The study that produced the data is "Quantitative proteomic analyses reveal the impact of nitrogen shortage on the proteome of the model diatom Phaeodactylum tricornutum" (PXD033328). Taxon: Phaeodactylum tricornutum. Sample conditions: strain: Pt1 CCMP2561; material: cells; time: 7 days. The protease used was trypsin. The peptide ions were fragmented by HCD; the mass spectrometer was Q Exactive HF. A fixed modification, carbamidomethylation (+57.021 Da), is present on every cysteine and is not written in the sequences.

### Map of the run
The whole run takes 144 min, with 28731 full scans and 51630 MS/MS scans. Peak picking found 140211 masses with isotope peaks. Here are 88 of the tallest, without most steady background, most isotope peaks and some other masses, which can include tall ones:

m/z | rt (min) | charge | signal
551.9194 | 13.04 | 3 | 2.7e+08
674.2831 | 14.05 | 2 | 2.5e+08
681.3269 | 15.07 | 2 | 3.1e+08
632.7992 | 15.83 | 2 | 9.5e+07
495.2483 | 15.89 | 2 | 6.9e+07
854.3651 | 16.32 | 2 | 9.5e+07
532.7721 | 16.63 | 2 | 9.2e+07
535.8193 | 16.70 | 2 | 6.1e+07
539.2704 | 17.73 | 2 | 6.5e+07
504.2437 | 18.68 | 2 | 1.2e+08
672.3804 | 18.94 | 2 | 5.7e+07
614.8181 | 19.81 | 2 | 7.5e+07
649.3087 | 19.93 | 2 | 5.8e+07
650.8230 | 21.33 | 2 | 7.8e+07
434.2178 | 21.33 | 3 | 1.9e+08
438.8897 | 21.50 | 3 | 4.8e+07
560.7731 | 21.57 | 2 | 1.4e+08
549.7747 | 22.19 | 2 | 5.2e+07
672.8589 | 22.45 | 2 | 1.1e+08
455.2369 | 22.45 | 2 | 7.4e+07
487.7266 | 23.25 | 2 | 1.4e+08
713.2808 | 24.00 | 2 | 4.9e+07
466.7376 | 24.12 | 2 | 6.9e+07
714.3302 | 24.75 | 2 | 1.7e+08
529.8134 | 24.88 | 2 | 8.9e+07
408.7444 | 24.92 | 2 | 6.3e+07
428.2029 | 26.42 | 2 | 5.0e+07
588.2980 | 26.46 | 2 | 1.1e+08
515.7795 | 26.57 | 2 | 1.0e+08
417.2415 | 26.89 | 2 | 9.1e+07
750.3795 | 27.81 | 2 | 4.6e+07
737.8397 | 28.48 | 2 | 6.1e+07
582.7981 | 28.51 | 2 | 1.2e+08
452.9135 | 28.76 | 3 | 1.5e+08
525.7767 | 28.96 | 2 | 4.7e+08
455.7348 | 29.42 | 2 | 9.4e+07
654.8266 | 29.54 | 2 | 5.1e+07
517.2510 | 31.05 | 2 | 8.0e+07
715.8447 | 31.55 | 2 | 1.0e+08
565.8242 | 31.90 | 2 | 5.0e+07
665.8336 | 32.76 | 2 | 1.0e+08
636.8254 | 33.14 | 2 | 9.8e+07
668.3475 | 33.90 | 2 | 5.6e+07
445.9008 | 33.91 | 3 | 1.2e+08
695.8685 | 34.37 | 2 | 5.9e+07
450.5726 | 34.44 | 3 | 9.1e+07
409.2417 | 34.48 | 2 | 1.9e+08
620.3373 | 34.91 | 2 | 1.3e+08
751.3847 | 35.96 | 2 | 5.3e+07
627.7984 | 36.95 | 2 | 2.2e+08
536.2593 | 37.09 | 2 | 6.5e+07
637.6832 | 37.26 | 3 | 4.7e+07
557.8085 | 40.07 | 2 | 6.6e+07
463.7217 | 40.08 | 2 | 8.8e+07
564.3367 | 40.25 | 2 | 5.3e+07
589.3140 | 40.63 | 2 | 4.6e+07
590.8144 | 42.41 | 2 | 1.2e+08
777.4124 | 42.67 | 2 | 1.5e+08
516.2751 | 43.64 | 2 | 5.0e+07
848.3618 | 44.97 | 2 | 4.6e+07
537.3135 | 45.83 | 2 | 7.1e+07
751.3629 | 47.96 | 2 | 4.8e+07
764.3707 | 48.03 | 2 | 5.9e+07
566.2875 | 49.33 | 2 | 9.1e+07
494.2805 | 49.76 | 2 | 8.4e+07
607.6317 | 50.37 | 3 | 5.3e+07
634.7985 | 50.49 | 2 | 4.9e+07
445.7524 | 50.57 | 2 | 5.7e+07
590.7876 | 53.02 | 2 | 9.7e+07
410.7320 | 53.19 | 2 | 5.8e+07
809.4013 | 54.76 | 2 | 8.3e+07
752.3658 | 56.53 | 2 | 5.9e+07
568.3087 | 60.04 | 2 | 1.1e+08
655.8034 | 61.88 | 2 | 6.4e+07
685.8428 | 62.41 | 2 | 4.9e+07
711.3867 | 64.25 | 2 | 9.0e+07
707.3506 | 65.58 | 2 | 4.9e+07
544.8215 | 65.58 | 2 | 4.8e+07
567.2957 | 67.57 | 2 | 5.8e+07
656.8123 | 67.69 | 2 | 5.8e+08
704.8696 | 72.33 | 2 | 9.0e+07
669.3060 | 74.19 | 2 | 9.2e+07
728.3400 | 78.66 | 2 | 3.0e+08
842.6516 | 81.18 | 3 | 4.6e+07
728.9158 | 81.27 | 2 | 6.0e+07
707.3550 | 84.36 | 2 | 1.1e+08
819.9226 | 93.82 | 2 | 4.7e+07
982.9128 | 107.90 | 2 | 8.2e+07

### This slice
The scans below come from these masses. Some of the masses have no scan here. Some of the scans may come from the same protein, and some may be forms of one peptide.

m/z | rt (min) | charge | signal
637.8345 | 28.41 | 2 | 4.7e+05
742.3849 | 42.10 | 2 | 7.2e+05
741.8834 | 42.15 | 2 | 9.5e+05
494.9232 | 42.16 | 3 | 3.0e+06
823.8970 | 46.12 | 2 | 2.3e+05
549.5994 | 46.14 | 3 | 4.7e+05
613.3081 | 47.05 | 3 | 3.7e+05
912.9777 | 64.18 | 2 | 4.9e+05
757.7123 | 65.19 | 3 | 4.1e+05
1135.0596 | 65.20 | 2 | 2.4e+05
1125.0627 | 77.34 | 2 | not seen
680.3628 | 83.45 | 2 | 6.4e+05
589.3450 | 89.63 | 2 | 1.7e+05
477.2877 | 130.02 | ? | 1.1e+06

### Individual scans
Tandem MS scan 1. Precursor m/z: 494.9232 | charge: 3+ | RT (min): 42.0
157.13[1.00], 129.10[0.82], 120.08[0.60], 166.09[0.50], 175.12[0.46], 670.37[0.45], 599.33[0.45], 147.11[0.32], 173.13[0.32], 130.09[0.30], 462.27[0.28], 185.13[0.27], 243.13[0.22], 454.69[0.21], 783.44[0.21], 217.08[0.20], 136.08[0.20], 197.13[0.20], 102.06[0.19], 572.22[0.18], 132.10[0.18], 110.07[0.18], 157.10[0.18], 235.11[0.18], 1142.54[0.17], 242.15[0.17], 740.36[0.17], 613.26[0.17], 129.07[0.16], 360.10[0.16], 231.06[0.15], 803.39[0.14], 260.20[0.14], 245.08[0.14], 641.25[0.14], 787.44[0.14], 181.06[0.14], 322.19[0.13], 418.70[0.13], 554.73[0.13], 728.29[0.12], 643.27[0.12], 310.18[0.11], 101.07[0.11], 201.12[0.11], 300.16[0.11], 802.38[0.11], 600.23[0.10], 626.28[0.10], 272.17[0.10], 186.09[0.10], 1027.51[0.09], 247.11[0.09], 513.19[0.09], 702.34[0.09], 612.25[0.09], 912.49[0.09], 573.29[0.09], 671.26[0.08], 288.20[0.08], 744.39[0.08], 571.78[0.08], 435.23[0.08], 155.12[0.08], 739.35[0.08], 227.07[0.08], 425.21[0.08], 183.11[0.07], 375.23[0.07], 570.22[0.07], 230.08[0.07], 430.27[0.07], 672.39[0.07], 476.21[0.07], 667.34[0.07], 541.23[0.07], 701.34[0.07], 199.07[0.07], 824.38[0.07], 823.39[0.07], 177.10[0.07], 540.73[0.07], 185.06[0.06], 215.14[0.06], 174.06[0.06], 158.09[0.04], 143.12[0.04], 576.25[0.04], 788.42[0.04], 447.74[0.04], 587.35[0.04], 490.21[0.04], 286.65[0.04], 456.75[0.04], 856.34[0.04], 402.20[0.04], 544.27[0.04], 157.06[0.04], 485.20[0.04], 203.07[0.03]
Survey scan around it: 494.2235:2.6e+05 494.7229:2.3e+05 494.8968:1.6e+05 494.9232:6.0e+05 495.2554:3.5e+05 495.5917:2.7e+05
Marked peaks: 175.12 [y1 +R]; 288.20 [y2 +L]; 375.23 [y3 +S]; 462.27 [y4 +S]; 599.33 [y5 +H]; 300.16 [y5^2]; 670.37 [y6 +A]; 783.44 [y7 +L]; 912.49 [y8 +E]; 456.75 [y8^2]; 1027.51 [y9 +D]; 1142.54 [y10 +D]; 571.78 [y10^2]; 185.13 [b2 +AL]; 242.15 [b3 +G]; 158.09 [y1-NH3]; 447.74 [y8-H2O^2]; 157.13 [a2]; 322.19 [internal-LAH]; 360.10 [internal-DDE]; 425.21 [internal-HSSL]; 102.06 [imm. E]; 110.07 [imm. H]
Sequences that fit: {"ALGVDDELAHSSLR": "secure"}
From: cysteine desulfurase (PTTT1_LOCUS46423, A0A8J9X822)

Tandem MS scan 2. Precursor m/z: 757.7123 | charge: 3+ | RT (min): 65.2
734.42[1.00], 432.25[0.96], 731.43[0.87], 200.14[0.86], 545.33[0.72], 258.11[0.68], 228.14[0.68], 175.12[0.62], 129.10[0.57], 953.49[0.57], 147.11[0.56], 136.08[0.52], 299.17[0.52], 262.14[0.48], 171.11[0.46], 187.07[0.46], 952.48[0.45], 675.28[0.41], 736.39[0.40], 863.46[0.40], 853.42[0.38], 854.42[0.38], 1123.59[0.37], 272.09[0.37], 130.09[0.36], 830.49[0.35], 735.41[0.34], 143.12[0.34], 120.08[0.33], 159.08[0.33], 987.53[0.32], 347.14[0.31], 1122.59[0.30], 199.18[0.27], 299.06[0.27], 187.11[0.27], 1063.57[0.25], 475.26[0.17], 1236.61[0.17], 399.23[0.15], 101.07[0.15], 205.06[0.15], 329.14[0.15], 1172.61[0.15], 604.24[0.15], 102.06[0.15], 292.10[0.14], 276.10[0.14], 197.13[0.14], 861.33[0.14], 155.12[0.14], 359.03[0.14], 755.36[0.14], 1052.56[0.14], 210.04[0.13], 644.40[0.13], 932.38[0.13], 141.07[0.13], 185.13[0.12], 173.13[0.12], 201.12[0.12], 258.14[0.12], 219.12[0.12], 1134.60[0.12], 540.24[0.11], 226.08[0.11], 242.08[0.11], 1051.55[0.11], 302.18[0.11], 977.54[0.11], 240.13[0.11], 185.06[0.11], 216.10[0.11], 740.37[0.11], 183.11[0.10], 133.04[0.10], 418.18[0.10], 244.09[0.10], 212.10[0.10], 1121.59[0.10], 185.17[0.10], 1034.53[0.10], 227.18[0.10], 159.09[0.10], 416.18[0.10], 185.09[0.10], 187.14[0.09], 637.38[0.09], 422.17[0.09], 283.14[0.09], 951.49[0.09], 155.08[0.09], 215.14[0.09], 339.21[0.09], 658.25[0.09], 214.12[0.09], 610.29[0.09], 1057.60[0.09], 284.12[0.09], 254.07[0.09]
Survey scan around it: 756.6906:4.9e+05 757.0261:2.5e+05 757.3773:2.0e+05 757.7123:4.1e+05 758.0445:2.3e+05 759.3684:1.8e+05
Marked peaks: 175.12 [y1 +R]; 637.38 [y5]; 734.42 [y6 +P]; 863.46 [y7 +E]; 1063.57 [y9 +SL]; 1134.60 [y10 +A]; 228.14 [b2 +NI]; 299.17 [b3 +A]; 200.14 [a2]; 216.10 [internal-GSA]; 102.06 [imm. E]; 133.04 [imm. C(cam)]; 136.08 [imm. Y]
Sequences that fit: {"NIAVSSGSACTSASLEPSYVLR isolated at M+2": "probable"}
From: cysteine desulfurase (PTTT1_LOCUS46423, A0A8J9X822)

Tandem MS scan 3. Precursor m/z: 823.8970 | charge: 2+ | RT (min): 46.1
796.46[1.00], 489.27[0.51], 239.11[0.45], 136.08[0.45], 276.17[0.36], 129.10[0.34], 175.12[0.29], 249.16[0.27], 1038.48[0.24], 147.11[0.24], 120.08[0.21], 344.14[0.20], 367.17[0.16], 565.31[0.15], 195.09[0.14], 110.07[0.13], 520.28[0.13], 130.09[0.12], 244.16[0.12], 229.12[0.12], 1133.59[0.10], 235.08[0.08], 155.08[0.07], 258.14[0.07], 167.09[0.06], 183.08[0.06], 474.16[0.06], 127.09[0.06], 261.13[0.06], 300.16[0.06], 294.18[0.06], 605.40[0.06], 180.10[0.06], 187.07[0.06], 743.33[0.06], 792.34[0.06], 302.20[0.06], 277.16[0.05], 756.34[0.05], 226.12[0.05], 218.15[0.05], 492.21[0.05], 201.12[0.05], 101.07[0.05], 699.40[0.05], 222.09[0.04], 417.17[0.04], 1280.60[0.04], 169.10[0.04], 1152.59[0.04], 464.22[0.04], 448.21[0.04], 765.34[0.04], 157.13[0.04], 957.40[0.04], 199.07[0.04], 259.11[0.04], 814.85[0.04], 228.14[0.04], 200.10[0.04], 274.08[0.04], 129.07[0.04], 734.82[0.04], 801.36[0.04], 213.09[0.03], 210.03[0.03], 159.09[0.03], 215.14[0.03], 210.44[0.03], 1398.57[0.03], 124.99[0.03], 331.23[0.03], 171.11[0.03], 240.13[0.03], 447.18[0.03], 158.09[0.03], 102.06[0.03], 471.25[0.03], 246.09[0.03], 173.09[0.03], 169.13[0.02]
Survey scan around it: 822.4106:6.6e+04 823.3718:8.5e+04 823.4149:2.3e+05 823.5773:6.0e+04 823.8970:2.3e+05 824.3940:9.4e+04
Marked peaks: 147.11 [y1 +K]; 1280.60 [y11]; 239.11 [b2 +TH]; 367.17 [b3 +Q]; 957.40 [b8]; 129.10 [y1-H2O]; 130.09 [y1-NH3]; 258.14 [y2-H2O]; 101.07 [imm. Q]; 102.06 [imm. E]; 110.07 [imm. H]; 120.08 [imm. F]; 159.09 [imm. W]
Sequences that fit: {"THQFGWEAESVVEK": "probable"}
From: cysteine desulfurase (PTTT1_LOCUS46423, A0A8J9X822)

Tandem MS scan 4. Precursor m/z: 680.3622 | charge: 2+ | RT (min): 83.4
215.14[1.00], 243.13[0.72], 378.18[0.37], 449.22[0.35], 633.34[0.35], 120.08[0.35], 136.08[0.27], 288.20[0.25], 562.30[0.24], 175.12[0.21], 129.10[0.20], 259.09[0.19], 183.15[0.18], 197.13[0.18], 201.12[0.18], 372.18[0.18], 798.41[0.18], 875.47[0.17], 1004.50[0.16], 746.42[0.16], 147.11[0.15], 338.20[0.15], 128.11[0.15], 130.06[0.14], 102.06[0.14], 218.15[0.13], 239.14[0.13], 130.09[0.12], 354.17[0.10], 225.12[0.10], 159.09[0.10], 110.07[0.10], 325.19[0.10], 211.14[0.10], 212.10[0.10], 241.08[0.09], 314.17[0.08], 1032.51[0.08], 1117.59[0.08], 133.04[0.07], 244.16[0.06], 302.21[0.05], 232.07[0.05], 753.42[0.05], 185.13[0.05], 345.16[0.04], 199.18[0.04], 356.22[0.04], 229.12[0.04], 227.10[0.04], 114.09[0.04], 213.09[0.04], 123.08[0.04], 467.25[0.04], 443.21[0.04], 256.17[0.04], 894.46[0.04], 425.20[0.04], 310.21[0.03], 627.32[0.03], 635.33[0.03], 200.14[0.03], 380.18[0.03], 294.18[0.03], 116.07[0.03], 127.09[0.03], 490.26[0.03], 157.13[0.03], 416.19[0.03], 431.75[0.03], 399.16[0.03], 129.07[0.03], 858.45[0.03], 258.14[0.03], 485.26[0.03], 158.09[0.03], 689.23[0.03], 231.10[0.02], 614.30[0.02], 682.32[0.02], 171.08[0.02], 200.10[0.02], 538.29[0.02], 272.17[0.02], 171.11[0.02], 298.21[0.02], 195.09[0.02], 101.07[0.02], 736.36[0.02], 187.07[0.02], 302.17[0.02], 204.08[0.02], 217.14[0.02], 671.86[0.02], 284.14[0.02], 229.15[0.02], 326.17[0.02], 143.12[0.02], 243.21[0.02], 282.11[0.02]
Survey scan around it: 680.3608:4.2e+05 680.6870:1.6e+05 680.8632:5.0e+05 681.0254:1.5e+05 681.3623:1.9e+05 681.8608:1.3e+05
Marked peaks: 147.11 [y1 +K]; 218.15 [y2 +A]; 378.18 [y3 +C]; 449.22 [y4 +A]; 562.30 [y5 +L]; 633.34 [y6 +A]; 746.42 [y7 +L]; 875.47 [y8 +E]; 1004.50 [y9 +E]; 1117.59 [y10 +L]; 243.13 [b2 +EL]; 356.22 [b3 +L]; 485.26 [b4 +E]; 614.30 [b5 +E]; 798.41 [b7 +LA]; 129.10 [y1-H2O]; 130.09 [y1-NH3]; 200.14 [y2-H2O]; 201.12 [y2-NH3]; 858.45 [y8-NH3]; 225.12 [b2-H2O]; 338.20 [b3-H2O]; 467.25 [b4-H2O]; 102.06 [a1]; 215.14 [a2]; 671.86 [parent-NH3^2]; 157.13 [internal-LA-CO]; 185.13 [internal-LA]; 204.08 [internal-AC-CO]; 231.10 [internal-EE-CO]; 232.07 [internal-AC]; 241.08 [internal-EE-H2O]; 256.17 [internal-ALA]; 259.09 [internal-EE]; 298.21 [internal-LAL]; 314.17 [internal-ELA]; 345.16 [internal-LAC]; 354.17 [internal-LEE-H2O]; 372.18 [internal-LEE]; 416.19 [internal-ALAC]; 443.21 [internal-EELA]; 133.04 [imm. C(cam)]
Sequences that fit: {"ELLEELALACAK": "secure"}
From: Mitochondrial fission 1 protein (PHATRDRAFT_49399, B7GAG7)

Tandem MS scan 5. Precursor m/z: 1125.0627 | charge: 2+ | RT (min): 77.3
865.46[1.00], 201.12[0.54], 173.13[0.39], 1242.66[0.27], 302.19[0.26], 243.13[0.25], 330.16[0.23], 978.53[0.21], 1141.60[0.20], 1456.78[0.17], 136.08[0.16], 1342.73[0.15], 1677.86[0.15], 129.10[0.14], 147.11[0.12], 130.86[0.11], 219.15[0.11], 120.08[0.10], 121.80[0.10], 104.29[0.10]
Marked peaks: 865.46 [y8]; 978.53 [y9 +L]; 1141.60 [y10 +Y]; 1242.66 [y11 +T]; 1456.78 [y13 +DV]; 201.12 [b2 +SL]; 330.16 [b3 +E]; 173.13 [a2]; 243.13 [internal-LE]; 136.08 [imm. Y]
Sequences that fit: {"SLELEGYDVTYLPVQHATGR isolated at M+1": "probable"}
From: cysteine desulfurase (PTTT1_LOCUS46423, A0A8J9X822)

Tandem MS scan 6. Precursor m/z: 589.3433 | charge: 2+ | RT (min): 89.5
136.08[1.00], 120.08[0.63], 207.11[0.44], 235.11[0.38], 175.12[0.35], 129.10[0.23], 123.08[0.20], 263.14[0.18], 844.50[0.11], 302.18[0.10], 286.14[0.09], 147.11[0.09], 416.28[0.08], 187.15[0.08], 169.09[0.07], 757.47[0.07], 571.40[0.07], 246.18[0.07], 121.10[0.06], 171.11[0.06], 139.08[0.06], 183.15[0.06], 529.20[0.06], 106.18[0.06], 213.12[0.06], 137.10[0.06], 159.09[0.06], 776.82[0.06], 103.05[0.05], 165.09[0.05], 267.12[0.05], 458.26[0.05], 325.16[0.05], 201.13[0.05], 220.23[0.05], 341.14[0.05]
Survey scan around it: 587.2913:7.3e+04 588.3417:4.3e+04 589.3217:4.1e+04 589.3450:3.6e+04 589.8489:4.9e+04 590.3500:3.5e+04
Marked peaks: 147.11 [y1 +K]; 246.18 [y2 +V]; 416.28 [y4 +GL]; 757.47 [y7 +ILD]; 844.50 [y8 +S]; 235.11 [b2 +YA]; 129.10 [y1-H2O]; 207.11 [a2]; 171.11 [internal-AV]; 136.08 [imm. Y]
Sequences that fit: {"YAVSILDGLVK": "secure"}
From: Mitochondrial fission 1 protein (PHATRDRAFT_49399, B7GAG7)

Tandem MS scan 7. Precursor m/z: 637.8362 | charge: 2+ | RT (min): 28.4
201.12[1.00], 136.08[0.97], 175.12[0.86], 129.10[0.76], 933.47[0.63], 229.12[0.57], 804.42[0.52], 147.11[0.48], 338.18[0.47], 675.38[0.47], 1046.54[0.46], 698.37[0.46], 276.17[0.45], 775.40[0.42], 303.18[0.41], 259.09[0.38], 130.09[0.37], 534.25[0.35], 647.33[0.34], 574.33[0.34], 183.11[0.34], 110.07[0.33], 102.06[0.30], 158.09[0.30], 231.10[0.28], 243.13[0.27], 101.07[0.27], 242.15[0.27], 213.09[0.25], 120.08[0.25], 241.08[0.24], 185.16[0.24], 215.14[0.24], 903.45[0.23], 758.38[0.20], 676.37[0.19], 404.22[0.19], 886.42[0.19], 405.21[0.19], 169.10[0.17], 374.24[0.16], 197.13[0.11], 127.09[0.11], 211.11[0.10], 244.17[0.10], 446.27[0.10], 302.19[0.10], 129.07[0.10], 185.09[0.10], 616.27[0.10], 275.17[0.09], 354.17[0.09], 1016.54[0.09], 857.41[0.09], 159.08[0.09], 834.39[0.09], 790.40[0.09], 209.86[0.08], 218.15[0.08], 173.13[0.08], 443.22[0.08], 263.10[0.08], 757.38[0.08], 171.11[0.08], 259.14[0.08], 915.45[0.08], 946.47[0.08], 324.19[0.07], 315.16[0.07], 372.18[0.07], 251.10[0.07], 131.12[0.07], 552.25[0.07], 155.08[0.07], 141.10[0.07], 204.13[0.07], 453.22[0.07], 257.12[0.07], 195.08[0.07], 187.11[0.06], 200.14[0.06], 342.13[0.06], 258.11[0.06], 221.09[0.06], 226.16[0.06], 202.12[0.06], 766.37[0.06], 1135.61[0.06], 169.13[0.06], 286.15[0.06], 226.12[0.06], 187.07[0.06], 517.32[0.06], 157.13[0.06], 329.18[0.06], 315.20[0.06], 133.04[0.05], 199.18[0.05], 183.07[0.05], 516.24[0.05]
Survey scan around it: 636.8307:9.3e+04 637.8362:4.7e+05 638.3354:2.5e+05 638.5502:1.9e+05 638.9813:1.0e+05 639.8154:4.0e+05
Marked peaks: 175.12 [y1 +R]; 276.17 [y2 +T]; 404.22 [y3 +Q]; 574.33 [y5 +GI]; 675.38 [y6 +T]; 804.42 [y7 +E]; 933.47 [y8 +E]; 1046.54 [y9 +L]; 229.12 [b2 +EV]; 158.09 [y1-NH3]; 259.14 [y2-NH3]; 329.18 [y6-H2O^2]; 915.45 [y8-H2O]; 211.11 [b2-H2O]; 324.19 [b3-H2O]; 102.06 [a1]; 201.12 [a2]; 354.17 [internal-LEE-H2O]; 372.18 [internal-LEE]; 101.07 [imm. Q]
Sequences that fit: {"EVLEETGIQTR": "secure"}
From: Nudix hydrolase domain-containing protein (PTTT1_LOCUS37511, A0A8J9TAY3)

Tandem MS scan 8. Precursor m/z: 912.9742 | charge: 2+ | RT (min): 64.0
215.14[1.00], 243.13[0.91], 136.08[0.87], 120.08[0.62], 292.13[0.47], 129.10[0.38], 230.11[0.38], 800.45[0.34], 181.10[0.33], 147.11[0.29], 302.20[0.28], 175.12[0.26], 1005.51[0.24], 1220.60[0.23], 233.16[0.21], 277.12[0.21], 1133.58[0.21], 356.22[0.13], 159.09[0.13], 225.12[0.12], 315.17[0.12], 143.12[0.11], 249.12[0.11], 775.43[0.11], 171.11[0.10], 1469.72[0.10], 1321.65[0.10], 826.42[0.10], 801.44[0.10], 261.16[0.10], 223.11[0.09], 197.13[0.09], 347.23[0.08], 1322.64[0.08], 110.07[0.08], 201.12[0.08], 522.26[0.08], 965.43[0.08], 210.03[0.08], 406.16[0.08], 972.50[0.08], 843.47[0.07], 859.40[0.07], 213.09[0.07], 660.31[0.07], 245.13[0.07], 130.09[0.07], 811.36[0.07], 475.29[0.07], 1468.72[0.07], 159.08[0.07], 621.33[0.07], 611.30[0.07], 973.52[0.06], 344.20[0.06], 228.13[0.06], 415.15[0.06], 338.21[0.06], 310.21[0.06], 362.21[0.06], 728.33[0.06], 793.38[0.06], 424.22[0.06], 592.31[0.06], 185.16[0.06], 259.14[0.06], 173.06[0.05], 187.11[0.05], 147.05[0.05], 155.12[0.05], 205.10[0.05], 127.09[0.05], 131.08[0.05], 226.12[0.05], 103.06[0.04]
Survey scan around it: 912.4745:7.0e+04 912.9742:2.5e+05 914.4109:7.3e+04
Marked peaks: 147.11 [y1 +K]; 347.23 [y3 +SI]; 775.43 [y7]; 1005.51 [y9 +TE]; 1133.58 [y11 +GA]; 1220.60 [y12 +S]; 1321.65 [y13 +T]; 1468.72 [y14 +F]; 243.13 [b2 +EI]; 356.22 [b3 +I]; 129.10 [y1-H2O]; 130.09 [y1-NH3]; 225.12 [b2-H2O]; 338.21 [b3-H2O]; 215.14 [a2]; 230.11 [internal-GAT]; 315.17 [internal-NLS]; 344.20 [internal-IFT-H2O]; 362.21 [internal-IFT]; 475.29 [internal-IIFT]; 120.08 [imm. F]; 1469.72 [y14 iso1]
Sequences that fit: {"EIIFTSGATESNNLSIK isolated at M+1": "secure"}
From: cysteine desulfurase (PTTT1_LOCUS46423, A0A8J9X822)

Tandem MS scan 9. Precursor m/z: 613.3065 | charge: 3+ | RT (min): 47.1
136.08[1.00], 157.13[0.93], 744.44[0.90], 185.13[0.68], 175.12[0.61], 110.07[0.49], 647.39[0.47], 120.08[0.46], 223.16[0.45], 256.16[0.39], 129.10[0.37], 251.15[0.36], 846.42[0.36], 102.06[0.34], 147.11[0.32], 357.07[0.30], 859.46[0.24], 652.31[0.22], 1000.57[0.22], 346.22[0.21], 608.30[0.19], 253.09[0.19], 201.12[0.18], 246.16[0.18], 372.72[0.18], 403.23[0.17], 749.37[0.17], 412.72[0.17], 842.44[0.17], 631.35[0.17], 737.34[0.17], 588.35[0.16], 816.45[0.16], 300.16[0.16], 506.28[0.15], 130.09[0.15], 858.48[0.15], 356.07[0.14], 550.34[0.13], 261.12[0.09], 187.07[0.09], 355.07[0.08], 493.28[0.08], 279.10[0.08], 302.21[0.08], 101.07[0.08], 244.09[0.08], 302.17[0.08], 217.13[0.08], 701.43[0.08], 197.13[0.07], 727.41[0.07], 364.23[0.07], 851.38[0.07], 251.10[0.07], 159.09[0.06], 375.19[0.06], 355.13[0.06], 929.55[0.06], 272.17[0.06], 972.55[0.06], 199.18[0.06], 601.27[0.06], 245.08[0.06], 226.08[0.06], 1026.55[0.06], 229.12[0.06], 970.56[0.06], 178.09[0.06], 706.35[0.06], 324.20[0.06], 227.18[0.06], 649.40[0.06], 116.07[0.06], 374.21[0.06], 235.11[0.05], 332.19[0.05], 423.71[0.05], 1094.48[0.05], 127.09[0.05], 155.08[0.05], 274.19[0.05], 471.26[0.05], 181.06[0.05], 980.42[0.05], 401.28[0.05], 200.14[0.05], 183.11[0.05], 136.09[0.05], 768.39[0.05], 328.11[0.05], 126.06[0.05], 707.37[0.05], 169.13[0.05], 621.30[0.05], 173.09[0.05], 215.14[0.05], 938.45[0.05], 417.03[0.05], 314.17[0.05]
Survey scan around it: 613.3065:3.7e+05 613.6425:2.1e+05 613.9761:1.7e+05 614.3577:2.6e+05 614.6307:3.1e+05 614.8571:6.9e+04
Marked peaks: 175.12 [y1 +R]; 274.19 [y2 +V]; 550.34 [y4 +YL]; 647.39 [y5 +P]; 324.20 [y5^2]; 744.44 [y6 +P]; 372.72 [y6^2]; 858.48 [y7 +N]; 251.15 [b2 +HI]; 364.23 [b3 +L]; 493.28 [b4 +E]; 608.30 [b5 +D]; 737.34 [b6 +E]; 851.38 [b7 +N]; 980.42 [b8 +E]; 1094.48 [b9 +N]; 727.41 [y6-NH3]; 346.22 [b3-H2O]; 223.16 [a2]; 374.21 [internal-PYL]; 471.26 [internal-PPYL]; 102.06 [imm. E]; 110.07 [imm. H]; 136.08 [imm. Y]
Sequences that fit: {"HILEDENENPPYLVR": "secure"}
From: Large ribosomal subunit protein uL3m (PTTT1_LOCUS45416, A0A8J9SEJ7)

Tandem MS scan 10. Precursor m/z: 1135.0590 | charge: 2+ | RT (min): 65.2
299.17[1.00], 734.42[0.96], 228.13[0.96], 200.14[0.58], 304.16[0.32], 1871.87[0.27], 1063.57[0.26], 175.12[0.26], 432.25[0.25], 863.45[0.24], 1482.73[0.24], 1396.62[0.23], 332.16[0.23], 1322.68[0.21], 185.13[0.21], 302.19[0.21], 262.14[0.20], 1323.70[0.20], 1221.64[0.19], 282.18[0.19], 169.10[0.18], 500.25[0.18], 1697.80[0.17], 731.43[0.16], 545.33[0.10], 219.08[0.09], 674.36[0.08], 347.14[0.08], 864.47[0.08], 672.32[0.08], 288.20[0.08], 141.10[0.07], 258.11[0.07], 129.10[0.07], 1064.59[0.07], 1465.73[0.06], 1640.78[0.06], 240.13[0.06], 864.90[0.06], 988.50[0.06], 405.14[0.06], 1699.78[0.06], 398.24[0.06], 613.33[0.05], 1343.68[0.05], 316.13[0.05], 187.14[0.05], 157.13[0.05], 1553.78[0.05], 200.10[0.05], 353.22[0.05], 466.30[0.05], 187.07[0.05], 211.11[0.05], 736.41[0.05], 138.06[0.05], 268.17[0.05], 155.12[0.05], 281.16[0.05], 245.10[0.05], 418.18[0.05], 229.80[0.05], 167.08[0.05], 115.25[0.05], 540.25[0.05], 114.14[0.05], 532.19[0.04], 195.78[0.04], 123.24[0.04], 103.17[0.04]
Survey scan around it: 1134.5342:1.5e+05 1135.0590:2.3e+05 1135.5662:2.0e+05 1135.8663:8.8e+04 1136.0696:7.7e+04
Marked peaks: 175.12 [y1 +R]; 288.20 [y2 +L]; 734.42 [y6]; 863.45 [y7 +E]; 1063.57 [y9 +SL]; 1221.64 [y11 +SA]; 1322.68 [y12 +T]; 1482.73 [y13 +C]; 1553.78 [y14 +A]; 1640.78 [y15 +S]; 1697.80 [y16 +G]; 1871.87 [y18 +SS]; 228.13 [b2 +NI]; 299.17 [b3 +A]; 398.24 [b4 +V]; 1465.73 [y13-NH3]; 211.11 [b2-NH3]; 281.16 [b3-H2O]; 200.14 [a2]; 157.13 [internal-IA-CO]; 185.13 [internal-IA]
Sequences that fit: {"NIAVSSGSACTSASLEPSYVLR": "secure"}
From: cysteine desulfurase (PTTT1_LOCUS46423, A0A8J9X822)
Likely also present: GEAM[Oxidation]QAAADAVDSGM[Oxidation]VSVIGLDK (2+), giving 187.07 [b2]; 258.11 [b3]; 262.14 [y2]; 405.14 [b4]; 432.25 [y4]; 545.33 [y5]; 731.43 [y7]

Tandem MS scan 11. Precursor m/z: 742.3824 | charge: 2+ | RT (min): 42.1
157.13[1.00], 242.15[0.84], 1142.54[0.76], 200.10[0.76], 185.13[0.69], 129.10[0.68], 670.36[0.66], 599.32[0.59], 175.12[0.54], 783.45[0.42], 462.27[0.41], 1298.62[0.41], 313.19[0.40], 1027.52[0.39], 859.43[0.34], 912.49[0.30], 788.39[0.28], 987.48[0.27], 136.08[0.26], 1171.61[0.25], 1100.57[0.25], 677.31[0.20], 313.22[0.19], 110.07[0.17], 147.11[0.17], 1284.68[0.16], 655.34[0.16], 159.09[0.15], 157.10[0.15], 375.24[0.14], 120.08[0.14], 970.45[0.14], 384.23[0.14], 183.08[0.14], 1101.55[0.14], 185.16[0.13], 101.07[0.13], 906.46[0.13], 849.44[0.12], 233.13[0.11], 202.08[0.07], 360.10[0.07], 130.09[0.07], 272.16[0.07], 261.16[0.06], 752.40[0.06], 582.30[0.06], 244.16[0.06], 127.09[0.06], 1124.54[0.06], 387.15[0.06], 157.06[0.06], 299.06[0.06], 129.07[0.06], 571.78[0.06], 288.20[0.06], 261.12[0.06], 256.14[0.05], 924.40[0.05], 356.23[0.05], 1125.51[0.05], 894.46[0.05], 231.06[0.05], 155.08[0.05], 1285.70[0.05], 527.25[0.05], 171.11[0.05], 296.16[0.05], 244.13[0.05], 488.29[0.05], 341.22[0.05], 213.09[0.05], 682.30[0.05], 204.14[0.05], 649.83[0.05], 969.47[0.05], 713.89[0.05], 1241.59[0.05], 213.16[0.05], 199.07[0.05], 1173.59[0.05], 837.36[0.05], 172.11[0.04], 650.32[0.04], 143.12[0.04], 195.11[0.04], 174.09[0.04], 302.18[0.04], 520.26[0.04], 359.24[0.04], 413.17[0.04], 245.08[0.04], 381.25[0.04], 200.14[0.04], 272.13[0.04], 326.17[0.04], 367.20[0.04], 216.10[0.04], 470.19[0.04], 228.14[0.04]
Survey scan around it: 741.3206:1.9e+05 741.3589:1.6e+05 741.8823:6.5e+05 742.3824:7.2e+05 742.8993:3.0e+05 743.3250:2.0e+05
Marked peaks: 175.12 [y1 +R]; 288.20 [y2 +L]; 375.24 [y3 +S]; 462.27 [y4 +S]; 599.32 [y5 +H]; 670.36 [y6 +A]; 783.45 [y7 +L]; 912.49 [y8 +E]; 1027.52 [y9 +D]; 1142.54 [y10 +D]; 571.78 [y10^2]; 1298.62 [y12 +GV]; 649.83 [y12^2]; 185.13 [b2 +AL]; 242.15 [b3 +G]; 341.22 [b4 +V]; 582.30 [y5-NH3]; 1124.54 [y10-H2O]; 1125.51 [y10-NH3]; 682.30 [b7-H2O]; 157.13 [a2]; 313.22 [a4]; 129.10 [internal-GV-CO]; 143.12 [internal-LG-CO]; 157.10 [internal-GV]; 171.11 [internal-LG]; 231.06 [internal-DD]; 245.08 [internal-DE]; 272.13 [internal-GVD]; 360.10 [internal-DDE]; 387.15 [internal-GVDD]; 110.07 [imm. H]
Sequences that fit: {"ALGVDDELAHSSLR isolated at M+1": "secure"}
From: cysteine desulfurase (PTTT1_LOCUS46423, A0A8J9X822)

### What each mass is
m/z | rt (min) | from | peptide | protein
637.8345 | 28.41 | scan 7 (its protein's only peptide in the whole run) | EVLEETGIQTR | Nudix hydrolase domain-containing protein (A0A8J9TAY3) (rests on one peptide)
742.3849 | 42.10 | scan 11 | ALGVDDELAHSSLR isolated at M+1 | cysteine desulfurase (A0A8J9X822)
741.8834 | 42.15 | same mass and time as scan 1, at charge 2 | ALGVDDELAHSSLR | cysteine desulfurase (A0A8J9X822)
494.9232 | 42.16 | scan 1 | ALGVDDELAHSSLR | cysteine desulfurase (A0A8J9X822)
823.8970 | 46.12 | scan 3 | THQFGWEAESVVEK | cysteine desulfurase (A0A8J9X822)
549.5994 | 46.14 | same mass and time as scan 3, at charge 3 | THQFGWEAESVVEK | cysteine desulfurase (A0A8J9X822)
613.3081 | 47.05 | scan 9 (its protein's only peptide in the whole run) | HILEDENENPPYLVR | Large ribosomal subunit protein uL3m (A0A8J9SEJ7) (rests on one peptide)
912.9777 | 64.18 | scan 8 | EIIFTSGATESNNLSIK isolated at M+1 | cysteine desulfurase (A0A8J9X822)
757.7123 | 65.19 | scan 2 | NIAVSSGSACTSASLEPSYVLR isolated at M+2 | cysteine desulfurase (A0A8J9X822)
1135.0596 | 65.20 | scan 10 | NIAVSSGSACTSASLEPSYVLR | cysteine desulfurase (A0A8J9X822)
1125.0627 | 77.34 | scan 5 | SLELEGYDVTYLPVQHATGR isolated at M+1 | cysteine desulfurase (A0A8J9X822)
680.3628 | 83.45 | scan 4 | ELLEELALACAK | Mitochondrial fission 1 protein (B7GAG7)
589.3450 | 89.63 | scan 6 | YAVSILDGLVK | Mitochondrial fission 1 protein (B7GAG7)
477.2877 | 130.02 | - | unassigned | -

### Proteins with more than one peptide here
- Scans 1, 2, 3, 5, 8, 10 and 11: 5 peptides of cysteine desulfurase (PTTT1_LOCUS46423, A0A8J9X822). These scans cover residues 30-43, 58-74, 103-122 and 311-346 of its 400 residues.
- Scans 4 and 6: 2 peptides of Mitochondrial fission 1 protein (PHATRDRAFT_49399, B7GAG7). These scans cover residues 27-38 and 63-73 of its 162 residues.